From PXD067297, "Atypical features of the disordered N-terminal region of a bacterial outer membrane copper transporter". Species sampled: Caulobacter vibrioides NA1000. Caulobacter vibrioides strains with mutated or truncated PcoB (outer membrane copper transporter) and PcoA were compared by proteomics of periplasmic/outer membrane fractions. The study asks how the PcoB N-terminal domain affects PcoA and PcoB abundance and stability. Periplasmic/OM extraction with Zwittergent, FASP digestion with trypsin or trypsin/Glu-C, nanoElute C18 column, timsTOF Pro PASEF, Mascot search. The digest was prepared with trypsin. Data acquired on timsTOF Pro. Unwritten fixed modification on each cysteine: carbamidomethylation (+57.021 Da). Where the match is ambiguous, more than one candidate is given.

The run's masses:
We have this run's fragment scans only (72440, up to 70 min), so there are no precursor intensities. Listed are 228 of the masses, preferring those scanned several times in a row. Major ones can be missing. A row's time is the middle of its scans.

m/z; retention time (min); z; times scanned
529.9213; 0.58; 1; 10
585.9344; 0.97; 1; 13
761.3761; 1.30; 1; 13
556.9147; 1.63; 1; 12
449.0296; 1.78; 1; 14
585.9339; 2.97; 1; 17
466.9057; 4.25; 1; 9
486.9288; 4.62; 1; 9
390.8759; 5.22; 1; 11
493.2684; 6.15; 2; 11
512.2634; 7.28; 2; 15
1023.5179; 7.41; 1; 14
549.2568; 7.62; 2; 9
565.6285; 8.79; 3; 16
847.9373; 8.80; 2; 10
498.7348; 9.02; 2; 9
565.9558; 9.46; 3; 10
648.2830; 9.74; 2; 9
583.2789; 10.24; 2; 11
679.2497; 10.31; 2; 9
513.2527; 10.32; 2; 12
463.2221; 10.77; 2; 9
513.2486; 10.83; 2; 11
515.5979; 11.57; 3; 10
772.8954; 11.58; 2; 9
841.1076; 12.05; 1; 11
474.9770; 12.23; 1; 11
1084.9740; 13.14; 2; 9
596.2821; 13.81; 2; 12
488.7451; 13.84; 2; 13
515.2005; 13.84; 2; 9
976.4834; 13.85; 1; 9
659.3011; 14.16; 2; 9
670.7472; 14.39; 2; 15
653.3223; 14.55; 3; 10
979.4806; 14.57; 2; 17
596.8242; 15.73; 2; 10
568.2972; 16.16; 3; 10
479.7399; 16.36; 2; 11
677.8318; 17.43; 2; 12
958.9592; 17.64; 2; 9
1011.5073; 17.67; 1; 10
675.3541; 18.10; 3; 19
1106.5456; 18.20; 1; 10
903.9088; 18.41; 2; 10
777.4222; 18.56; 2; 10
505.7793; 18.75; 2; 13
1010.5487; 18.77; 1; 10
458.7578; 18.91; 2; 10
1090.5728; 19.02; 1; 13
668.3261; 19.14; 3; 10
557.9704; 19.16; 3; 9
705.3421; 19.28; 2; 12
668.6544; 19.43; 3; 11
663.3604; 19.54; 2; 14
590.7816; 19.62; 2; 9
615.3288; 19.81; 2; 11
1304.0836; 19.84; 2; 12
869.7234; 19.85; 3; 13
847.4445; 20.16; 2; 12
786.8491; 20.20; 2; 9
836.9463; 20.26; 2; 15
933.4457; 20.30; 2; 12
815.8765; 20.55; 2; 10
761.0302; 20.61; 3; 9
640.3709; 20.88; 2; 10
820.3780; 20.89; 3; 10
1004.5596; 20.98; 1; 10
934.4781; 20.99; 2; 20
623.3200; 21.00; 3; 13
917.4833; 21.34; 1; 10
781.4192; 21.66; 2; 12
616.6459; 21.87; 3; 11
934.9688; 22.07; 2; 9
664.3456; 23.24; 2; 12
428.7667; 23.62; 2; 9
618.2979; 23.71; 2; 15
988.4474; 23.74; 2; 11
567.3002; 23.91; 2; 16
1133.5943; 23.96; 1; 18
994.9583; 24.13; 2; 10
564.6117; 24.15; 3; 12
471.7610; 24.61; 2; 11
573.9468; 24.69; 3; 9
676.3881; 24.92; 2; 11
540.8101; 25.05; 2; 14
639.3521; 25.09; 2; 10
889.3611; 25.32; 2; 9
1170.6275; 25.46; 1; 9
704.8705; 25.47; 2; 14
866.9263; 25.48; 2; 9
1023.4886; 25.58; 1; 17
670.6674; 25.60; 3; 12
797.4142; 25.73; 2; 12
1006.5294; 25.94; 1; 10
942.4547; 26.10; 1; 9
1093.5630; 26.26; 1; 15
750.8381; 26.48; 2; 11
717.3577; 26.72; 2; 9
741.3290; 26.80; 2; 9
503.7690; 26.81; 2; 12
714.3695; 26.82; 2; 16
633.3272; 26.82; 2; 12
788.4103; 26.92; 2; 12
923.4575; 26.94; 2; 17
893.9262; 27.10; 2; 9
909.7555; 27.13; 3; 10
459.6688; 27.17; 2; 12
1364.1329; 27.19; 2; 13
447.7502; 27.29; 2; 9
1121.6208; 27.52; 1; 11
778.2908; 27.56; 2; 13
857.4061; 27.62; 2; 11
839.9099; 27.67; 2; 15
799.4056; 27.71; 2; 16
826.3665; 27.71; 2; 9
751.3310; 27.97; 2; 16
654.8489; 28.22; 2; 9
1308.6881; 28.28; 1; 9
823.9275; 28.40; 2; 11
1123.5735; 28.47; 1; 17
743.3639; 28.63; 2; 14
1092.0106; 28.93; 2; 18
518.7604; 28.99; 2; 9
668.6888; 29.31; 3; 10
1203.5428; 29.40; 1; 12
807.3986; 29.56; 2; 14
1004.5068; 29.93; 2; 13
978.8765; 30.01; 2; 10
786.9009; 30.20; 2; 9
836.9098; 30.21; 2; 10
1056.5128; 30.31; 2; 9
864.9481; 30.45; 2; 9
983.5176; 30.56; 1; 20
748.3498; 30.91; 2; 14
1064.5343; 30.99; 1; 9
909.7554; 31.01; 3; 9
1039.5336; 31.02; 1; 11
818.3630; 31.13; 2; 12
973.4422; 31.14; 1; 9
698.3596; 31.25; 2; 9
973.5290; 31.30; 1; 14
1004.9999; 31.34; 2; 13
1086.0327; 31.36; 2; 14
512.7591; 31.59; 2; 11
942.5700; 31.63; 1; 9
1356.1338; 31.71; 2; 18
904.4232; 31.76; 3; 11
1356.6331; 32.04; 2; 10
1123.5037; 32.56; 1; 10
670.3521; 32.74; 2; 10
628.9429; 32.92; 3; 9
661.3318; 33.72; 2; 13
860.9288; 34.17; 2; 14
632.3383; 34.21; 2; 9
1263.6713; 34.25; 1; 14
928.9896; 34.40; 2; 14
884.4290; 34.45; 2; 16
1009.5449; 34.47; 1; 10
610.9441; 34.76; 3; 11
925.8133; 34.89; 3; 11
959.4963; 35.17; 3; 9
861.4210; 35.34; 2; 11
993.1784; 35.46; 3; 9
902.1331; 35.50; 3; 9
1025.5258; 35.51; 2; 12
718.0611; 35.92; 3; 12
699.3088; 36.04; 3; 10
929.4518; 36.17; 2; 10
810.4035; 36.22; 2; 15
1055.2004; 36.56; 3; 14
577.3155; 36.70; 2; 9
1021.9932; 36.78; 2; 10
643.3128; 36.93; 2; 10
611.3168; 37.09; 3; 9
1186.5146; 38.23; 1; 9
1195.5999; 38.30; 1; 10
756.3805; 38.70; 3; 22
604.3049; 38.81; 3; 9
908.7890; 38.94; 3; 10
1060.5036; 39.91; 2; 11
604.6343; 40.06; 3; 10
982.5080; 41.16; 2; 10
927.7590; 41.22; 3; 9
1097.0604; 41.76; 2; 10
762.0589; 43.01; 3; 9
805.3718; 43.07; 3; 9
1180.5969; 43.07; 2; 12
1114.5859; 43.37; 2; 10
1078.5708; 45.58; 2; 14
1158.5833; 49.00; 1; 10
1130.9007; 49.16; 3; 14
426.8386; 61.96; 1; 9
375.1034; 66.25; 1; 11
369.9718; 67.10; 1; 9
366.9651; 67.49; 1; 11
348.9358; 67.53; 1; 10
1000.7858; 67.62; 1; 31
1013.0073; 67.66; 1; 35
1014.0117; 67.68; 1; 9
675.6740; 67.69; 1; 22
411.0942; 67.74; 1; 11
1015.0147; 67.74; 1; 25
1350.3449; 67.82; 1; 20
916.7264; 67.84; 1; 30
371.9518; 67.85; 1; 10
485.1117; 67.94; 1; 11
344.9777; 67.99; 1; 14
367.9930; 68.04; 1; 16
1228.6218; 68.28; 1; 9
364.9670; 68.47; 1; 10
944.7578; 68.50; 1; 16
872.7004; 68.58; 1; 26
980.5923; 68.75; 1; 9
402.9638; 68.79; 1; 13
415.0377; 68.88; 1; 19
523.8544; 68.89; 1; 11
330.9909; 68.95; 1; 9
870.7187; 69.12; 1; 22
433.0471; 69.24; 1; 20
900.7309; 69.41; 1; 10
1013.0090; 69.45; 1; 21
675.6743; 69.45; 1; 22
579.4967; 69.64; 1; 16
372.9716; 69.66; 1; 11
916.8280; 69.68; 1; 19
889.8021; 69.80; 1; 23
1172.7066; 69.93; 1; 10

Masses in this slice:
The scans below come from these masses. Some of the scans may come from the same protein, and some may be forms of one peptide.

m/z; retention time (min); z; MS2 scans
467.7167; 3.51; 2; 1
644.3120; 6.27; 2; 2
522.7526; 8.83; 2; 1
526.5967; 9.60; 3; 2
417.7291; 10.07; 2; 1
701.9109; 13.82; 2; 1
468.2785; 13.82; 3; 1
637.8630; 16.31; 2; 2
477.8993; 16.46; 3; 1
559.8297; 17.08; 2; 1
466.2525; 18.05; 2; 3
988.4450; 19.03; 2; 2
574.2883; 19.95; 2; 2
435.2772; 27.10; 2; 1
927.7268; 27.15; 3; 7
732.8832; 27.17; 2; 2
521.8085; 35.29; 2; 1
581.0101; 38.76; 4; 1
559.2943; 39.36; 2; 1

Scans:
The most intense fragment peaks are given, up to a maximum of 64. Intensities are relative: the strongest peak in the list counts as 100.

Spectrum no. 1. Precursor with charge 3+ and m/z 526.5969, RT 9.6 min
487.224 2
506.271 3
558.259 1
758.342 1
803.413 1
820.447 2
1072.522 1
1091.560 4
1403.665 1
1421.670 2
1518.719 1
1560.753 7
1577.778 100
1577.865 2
Best match: RSQDAAESARPYAR - good
From: ATP synthase gamma chain (atpG, B8H5I1)
Fragment ions: {"506.27": "y4", "820.45": "y7", "1091.56": "y10", "1421.67": "y13", "487.22": "b4", "558.26": "b5", "758.34": "b7", "1072.52": "b10", "1403.67": "b13", "803.41": "y7-NH3", "1577.78": "precursor"}

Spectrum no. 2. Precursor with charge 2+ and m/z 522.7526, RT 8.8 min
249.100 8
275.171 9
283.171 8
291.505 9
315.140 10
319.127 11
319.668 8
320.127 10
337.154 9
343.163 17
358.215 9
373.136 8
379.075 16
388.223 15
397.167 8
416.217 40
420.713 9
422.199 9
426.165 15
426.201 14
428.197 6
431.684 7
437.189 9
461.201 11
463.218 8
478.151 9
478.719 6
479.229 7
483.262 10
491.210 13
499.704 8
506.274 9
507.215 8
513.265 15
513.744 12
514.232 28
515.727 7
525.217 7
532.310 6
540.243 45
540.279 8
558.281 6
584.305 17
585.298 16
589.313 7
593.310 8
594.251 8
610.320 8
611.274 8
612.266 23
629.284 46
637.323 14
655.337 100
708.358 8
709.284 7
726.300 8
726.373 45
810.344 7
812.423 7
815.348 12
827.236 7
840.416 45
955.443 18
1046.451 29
Best match: TKGEPAAANDA - firm
From: Sec translocon accessory complex subunit YajC (CCNA_02071, A0A0H3CB17)
Fragment ions: {"319.13": "y3", "461.20": "y5", "629.28": "y7", "815.35": "y9", "416.22": "b4", "513.27": "b5", "584.31": "b6", "655.34": "b7", "726.37": "b8", "840.42": "b9", "420.71": "b9^2", "955.44": "b10", "373.14": "y4-NH3", "611.27": "y7-H2O", "612.27": "y7-NH3", "463.22": "y10-H2O^2", "637.32": "b7-H2O", "708.36": "b8-H2O", "812.42": "a9", "513.74": "precursor-H2O^2", "514.23": "precursor-NH3^2"}

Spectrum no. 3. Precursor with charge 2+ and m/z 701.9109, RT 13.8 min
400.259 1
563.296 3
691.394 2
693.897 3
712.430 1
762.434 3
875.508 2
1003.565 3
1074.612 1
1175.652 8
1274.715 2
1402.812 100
Best match: KVTAQLAKPYAGR - firm
From: ATP synthase gamma chain (atpG, B8H5I1)
Fragment ions: {"563.30": "y5", "691.39": "y6", "762.43": "y7", "875.51": "y8", "1003.57": "y9", "1074.61": "y10", "1175.65": "y11", "1274.72": "y12", "400.26": "b4", "712.43": "b7", "1402.81": "precursor"}

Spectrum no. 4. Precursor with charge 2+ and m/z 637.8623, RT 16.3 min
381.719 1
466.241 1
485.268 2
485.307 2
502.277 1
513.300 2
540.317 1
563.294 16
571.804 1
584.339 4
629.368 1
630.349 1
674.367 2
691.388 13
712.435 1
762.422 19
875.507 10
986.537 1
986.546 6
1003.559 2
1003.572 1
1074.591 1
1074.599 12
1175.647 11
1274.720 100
Compared with scan 3, this peptide measures about 128.10 Da lighter. Recurring here: scan 3's y5, y6, y7, y8, y9, y10 and y11. Moved by the same mass: that scan's b7 to 584.34 (b6 here).
Best match: VTAQLAKPYAGR - firm
From: ATP synthase gamma chain (atpG, B8H5I1)
Fragment ions: {"466.24": "y4", "563.29": "y5", "691.39": "y6", "762.42": "y7", "381.72": "y7^2", "875.51": "y8", "1003.57": "y9", "1074.60": "y10", "1175.65": "y11", "513.30": "b5", "584.34": "b6", "712.44": "b7", "674.37": "y6-NH3", "986.55": "y9-NH3", "485.31": "a5", "1274.72": "precursor"}

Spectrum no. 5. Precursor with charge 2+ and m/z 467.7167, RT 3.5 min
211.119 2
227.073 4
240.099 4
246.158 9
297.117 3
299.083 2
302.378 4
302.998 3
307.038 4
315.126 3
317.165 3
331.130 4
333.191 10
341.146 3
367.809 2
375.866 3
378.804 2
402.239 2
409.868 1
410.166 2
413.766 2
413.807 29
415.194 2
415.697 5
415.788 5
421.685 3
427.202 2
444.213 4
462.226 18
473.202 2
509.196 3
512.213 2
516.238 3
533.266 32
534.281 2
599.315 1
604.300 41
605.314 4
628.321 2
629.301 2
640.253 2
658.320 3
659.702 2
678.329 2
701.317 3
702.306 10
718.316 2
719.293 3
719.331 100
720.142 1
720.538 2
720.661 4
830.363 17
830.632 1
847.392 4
Best match: SQDAAESAR - firm
From: ATP synthase gamma chain (atpG, B8H5I1)
Fragment ions: {"246.16": "y2", "333.19": "y3", "462.23": "y4", "533.27": "y5", "604.30": "y6", "719.33": "y7", "847.39": "y8", "331.13": "b3", "473.20": "b5", "444.21": "y4-H2O", "516.24": "y5-NH3", "701.32": "y7-H2O", "702.31": "y7-NH3", "830.36": "y8-NH3", "415.19": "y8-H2O^2"}

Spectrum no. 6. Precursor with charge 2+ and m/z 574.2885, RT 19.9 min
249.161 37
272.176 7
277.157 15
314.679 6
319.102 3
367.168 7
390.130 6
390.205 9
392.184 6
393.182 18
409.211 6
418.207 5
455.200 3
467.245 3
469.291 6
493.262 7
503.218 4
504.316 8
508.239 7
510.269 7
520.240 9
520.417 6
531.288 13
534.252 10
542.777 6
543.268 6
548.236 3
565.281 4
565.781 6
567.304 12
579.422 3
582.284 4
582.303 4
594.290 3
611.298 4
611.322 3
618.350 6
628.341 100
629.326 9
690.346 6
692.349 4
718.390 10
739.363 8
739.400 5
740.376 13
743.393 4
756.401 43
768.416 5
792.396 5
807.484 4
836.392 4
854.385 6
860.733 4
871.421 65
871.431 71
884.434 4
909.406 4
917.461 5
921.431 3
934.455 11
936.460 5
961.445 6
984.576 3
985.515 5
Best match: YIDQPLQDR - firm
From: Acyltransferase (CCNA_03052, A0A0H3CDT5)
Fragment ions: {"418.21": "y3", "531.29": "y4", "628.34": "y5", "314.68": "y5^2", "756.40": "y6", "871.43": "y7", "277.16": "b2", "392.18": "b3", "520.24": "b4", "611.32": "y5-NH3", "503.22": "b4-NH3", "249.16": "a2", "565.28": "precursor-H2O^2", "565.78": "precursor-NH3^2"}

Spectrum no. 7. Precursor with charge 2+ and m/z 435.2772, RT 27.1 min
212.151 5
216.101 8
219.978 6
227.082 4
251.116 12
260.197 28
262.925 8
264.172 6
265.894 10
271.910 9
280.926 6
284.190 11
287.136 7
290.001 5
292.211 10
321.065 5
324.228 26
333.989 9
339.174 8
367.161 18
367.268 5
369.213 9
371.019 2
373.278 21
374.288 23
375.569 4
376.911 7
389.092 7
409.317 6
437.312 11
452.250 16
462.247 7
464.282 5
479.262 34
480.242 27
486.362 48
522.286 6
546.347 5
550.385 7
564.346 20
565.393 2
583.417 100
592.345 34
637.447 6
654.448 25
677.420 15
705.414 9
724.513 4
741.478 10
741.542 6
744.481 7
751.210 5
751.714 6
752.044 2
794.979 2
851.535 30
Best match: QSAPLLLK - firm
From: Cystine transport system permease protein (CCNA_01507, A0A0H3C842)
Fragment ions: {"260.20": "y2", "373.28": "y3", "486.36": "y4", "583.42": "y5", "292.21": "y5^2", "654.45": "y6", "741.48": "y7", "216.10": "b2", "287.14": "b3", "367.16": "b4-NH3", "479.26": "b5-H2O", "480.24": "b5-NH3", "592.35": "b6-H2O", "705.41": "b7-H2O", "324.23": "PLL internal", "369.21": "SAPL internal", "437.31": "PLLL internal"}

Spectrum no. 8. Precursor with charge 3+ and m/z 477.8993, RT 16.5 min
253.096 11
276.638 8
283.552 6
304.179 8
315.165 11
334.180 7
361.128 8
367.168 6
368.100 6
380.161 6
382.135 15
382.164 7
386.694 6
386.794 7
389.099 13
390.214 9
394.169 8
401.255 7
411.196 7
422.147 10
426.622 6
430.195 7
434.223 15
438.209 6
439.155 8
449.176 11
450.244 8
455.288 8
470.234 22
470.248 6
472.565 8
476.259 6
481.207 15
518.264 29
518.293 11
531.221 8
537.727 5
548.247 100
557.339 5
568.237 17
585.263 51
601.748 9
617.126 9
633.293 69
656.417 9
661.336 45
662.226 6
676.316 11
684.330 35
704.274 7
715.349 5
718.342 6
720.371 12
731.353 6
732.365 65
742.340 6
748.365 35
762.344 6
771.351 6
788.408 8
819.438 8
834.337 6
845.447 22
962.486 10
Best match: RFEDLSVDHEGK - firm
From: DNA recombination protein RmuC homolog (CCNA_00272, A0A0H3C465)
Fragment ions: {"470.23": "y4", "585.26": "y5", "684.33": "y6", "771.35": "y7", "304.18": "b2", "548.25": "b4", "661.34": "b5", "748.37": "b6", "315.17": "y3-H2O", "568.24": "y5-NH3", "531.22": "b4-NH3", "720.37": "a6", "382.14": "DHE internal", "439.16": "DHEG internal", "481.21": "VDHE internal"}

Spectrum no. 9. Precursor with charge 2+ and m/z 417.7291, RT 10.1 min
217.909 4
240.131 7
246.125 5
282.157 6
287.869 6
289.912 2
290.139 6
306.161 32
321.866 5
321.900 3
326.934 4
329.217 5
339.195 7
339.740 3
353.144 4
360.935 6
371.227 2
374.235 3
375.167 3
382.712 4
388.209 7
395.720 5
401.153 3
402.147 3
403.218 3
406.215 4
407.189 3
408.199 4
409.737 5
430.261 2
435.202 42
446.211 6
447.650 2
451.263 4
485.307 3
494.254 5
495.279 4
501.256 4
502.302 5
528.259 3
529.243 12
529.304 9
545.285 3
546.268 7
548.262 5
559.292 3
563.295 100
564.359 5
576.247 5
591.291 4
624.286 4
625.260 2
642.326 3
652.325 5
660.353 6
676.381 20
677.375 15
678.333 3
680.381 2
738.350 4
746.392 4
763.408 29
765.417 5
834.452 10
Best match: ASLKEMR - firm
From: ATP synthase gamma chain (atpG, B8H5I1)
Fragment ions: {"306.16": "y2", "435.20": "y3", "563.30": "y4", "282.16": "y4^2", "676.38": "y5", "763.41": "y6", "529.30": "b5", "545.29": "y4-H2O", "546.27": "y4-NH3", "746.39": "y6-NH3", "642.33": "b6-H2O", "834.45": "precursor", "329.22": "SLK internal", "371.23": "LKE internal"}

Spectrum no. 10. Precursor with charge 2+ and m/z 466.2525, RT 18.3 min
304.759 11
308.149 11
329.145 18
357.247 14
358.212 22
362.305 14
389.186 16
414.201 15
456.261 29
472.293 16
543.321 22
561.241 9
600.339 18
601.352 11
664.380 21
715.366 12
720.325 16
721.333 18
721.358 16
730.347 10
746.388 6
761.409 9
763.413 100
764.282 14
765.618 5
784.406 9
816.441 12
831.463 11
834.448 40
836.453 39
Best match: PAYGAPLSR - firm
From: DctA-YdbH superfamily protein (CCNA_03665, A0A0H3CCS4)
Fragment ions: {"472.29": "y4", "543.32": "y5", "600.34": "y6", "763.41": "y7", "834.45": "y8", "389.19": "b4", "358.21": "y3-NH3", "746.39": "y7-NH3", "816.44": "y8-H2O"}

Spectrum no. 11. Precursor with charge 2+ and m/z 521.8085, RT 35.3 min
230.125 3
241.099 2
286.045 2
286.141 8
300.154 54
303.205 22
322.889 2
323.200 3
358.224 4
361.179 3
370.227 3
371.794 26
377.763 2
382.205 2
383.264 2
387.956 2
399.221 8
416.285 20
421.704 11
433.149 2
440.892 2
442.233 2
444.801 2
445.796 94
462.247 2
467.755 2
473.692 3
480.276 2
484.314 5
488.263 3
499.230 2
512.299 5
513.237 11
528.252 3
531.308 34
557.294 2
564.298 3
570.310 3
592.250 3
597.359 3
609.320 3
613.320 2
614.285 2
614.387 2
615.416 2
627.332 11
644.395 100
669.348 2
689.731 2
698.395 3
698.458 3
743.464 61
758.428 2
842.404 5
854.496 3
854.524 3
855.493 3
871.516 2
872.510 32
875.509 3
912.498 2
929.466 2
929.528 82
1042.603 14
Best match: LGEVIDLGVK - firm
From: Protein RecA (recA, B8H3I7)
Fragment ions: {"303.21": "y3", "416.29": "y4", "531.31": "y5", "644.40": "y6", "743.46": "y7", "872.51": "y8", "929.53": "y9", "300.15": "b3", "399.22": "b4", "512.30": "b5", "627.33": "b6", "854.50": "y8-H2O", "912.50": "y9-NH3", "609.32": "b6-H2O", "484.31": "a5", "1042.60": "precursor"}

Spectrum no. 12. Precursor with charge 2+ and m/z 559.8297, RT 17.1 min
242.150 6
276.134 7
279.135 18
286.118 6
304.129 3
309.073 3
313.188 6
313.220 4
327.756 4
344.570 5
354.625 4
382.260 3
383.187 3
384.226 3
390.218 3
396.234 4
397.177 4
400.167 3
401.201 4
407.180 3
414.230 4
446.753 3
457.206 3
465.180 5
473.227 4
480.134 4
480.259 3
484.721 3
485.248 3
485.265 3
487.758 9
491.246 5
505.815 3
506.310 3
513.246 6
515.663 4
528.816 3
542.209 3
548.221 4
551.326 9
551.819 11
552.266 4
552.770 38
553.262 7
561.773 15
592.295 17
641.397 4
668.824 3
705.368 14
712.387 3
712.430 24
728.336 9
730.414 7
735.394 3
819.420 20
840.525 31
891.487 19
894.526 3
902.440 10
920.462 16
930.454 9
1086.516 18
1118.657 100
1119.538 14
Best match: KVTAQLAKPY - speculative
From: ATP synthase gamma chain (atpG, B8H5I1), if the peptide is right
Fragment ions: {"279.14": "y2", "891.49": "y8", "641.40": "b6", "712.43": "b7", "840.53": "b8", "1118.66": "precursor"}

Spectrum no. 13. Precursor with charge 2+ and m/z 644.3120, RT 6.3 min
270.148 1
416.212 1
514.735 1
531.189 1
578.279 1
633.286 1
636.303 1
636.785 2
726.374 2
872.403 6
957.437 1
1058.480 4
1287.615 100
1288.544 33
Relative to scan 2, the neutral mass is about 243.12 Da heavier. The peaks in common include scan 2's b4 and b8. Shifted by that mass: scan 2's y7 to 872.40 (y9 here), y9 to 1058.48 (y11 here).
Best match: TKGEPAAAN(deam)DAKN - fair; or TKGEPAAANDAKN(deam) - speculative
From: Sec translocon accessory complex subunit YajC (CCNA_02071, A0A0H3CB17)
Fragment ions (top candidate): {"633.29": "y6", "872.40": "y9", "1058.48": "y11", "416.21": "b4", "726.37": "b8", "578.28": "b12^2", "270.15": "b3-NH3", "1287.62": "precursor"}

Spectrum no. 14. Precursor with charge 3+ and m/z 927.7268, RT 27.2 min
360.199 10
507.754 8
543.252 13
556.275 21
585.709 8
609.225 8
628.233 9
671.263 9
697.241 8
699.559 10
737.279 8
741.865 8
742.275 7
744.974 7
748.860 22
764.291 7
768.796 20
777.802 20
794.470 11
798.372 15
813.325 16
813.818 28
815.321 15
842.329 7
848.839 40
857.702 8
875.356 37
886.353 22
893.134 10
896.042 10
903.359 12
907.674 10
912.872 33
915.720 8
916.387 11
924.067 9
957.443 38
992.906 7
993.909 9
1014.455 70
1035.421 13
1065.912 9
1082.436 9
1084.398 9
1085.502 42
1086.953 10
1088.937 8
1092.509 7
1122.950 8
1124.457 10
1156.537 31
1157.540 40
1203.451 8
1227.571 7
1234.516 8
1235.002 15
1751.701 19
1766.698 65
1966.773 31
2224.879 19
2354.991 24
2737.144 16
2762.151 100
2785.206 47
Best match: not identified

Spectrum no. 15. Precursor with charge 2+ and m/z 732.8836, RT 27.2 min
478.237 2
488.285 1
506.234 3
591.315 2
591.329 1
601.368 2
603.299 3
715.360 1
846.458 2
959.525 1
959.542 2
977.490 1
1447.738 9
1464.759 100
Best match: (pyro)-QKEHLNMLNNLK - good
From: Sec translocon accessory complex subunit YajC (CCNA_02071, A0A0H3CB17)
Fragment ions: {"488.29": "y4", "601.37": "y5", "846.46": "y7", "959.54": "y8", "506.23": "b4", "977.49": "b8", "603.30": "b10^2", "715.36": "b6-H2O"}

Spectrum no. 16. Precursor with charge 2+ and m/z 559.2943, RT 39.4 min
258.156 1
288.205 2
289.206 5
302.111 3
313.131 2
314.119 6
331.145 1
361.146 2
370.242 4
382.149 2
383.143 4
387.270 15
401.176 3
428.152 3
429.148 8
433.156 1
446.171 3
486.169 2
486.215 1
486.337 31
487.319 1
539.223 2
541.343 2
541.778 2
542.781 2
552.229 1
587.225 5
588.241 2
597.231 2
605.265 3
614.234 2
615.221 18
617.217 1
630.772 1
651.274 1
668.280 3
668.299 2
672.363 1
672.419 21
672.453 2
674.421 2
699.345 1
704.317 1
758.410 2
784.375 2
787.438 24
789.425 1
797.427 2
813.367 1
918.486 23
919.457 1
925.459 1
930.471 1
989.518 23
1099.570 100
Best match: QAMDWVVLR - firm
From: Division plane positioning ATPase MipZ (mipZ, A0A0H3CA70)
Fragment ions: {"288.21": "y2", "387.27": "y3", "486.34": "y4", "672.42": "y5", "787.44": "y6", "918.49": "y7", "989.52": "y8", "331.15": "b3", "446.17": "b4", "370.24": "y3-NH3", "313.13": "b3-H2O", "314.12": "b3-NH3", "428.15": "b4-H2O", "429.15": "b4-NH3", "614.23": "b5-H2O", "615.22": "b5-NH3", "813.37": "b7-NH3", "925.46": "b8-H2O", "302.11": "DW internal", "433.16": "MDW internal"}

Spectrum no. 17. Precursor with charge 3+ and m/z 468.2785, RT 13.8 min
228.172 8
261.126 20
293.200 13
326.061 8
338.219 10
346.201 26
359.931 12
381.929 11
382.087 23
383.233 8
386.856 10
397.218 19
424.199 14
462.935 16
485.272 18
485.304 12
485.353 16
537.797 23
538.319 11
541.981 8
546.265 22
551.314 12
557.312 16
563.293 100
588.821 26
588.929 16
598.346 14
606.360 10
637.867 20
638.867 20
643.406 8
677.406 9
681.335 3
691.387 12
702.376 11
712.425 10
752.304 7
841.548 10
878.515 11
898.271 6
The same neutral mass as scan 3, in a different charge state and at about the same time. Recurring here: scan 3's b7, y5 and y6.
Best match: KVTAQLAKPYAGR - good
From: ATP synthase gamma chain (atpG, B8H5I1)
Fragment ions: {"563.29": "y5", "691.39": "y6", "346.20": "y6^2", "537.80": "y10^2", "637.87": "y12^2", "228.17": "b2", "712.43": "b7", "546.27": "y5-NH3", "383.23": "b4-NH3"}

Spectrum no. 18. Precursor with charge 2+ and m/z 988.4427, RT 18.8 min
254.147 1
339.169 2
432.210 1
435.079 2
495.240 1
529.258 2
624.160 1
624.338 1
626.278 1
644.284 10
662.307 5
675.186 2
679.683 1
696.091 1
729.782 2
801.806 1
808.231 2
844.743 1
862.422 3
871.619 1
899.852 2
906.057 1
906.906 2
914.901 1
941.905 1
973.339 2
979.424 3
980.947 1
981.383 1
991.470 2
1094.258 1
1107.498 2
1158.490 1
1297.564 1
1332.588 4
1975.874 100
Best match: ITGAADDPEDETVTEEQR - good
From: UvrABC system protein C (uvrC, Q9A4F3)
Fragment ions: {"662.31": "y5", "862.42": "y7", "991.47": "y8", "1332.59": "y11", "529.26": "b6", "644.28": "b7", "254.15": "b3-H2O", "626.28": "b7-H2O", "979.42": "precursor-H2O^2", "1975.87": "precursor"}

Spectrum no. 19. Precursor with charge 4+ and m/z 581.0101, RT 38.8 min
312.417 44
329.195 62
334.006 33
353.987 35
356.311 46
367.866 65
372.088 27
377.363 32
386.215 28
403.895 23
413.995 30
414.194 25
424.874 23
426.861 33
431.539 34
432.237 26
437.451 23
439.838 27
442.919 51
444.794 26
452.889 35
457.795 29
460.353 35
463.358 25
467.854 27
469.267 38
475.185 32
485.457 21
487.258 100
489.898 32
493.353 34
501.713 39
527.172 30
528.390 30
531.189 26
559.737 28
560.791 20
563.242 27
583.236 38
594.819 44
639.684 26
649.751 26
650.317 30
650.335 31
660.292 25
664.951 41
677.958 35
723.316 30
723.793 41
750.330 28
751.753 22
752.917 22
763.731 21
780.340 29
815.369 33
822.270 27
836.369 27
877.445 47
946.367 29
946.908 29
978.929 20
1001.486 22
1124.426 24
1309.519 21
Best match: unidentified

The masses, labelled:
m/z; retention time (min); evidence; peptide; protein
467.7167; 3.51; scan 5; SQDAAESAR; atpG
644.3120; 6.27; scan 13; TKGEPAAAN(deam)DAKN (site uncertain); Sec translocon accessory complex subunit YajC (A0A0H3CB17)
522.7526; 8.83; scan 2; TKGEPAAANDA; Sec translocon accessory complex subunit YajC (A0A0H3CB17)
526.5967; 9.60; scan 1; RSQDAAESARPYAR; atpG
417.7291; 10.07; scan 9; ASLKEMR; atpG
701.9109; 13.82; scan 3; KVTAQLAKPYAGR; atpG
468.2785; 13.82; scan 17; KVTAQLAKPYAGR; atpG
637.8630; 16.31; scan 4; VTAQLAKPYAGR; atpG
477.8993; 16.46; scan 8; RFEDLSVDHEGK; DNA recombination protein RmuC homolog (A0A0H3C465)
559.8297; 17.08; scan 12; KVTAQLAKPY (only a guess); atpG, if the peptide is right
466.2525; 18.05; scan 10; PAYGAPLSR; DctA-YdbH superfamily protein (A0A0H3CCS4)
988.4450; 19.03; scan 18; ITGAADDPEDETVTEEQR; uvrC
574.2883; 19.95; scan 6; YIDQPLQDR; Acyltransferase (A0A0H3CDT5)
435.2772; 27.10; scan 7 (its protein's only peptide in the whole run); QSAPLLLK; Cystine transport system permease protein (A0A0H3C842) (rests on one peptide)
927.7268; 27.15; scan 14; unknown; -
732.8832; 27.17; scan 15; (pyro)-QKEHLNMLNNLK; Sec translocon accessory complex subunit YajC (A0A0H3CB17)
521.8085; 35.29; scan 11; LGEVIDLGVK; recA
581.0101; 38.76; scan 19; unknown; -
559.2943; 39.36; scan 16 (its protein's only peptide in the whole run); QAMDWVVLR; mipZ (rests on one peptide)

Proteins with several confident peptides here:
- Scans 1, 3, 4, 5, 9 and 17: 5 peptides of ATP synthase gamma chain (atpG, B8H5I1). These scans cover residues 2-8, 34-47 and 123-135 of its 291 residues. Scan 12 may belong here too.
- Scans 2, 13 and 15: 3 peptides of Sec translocon accessory complex subunit YajC (CCNA_02071, A0A0H3CB17). These scans cover residues 35-46 and 91-103 of its 103 residues.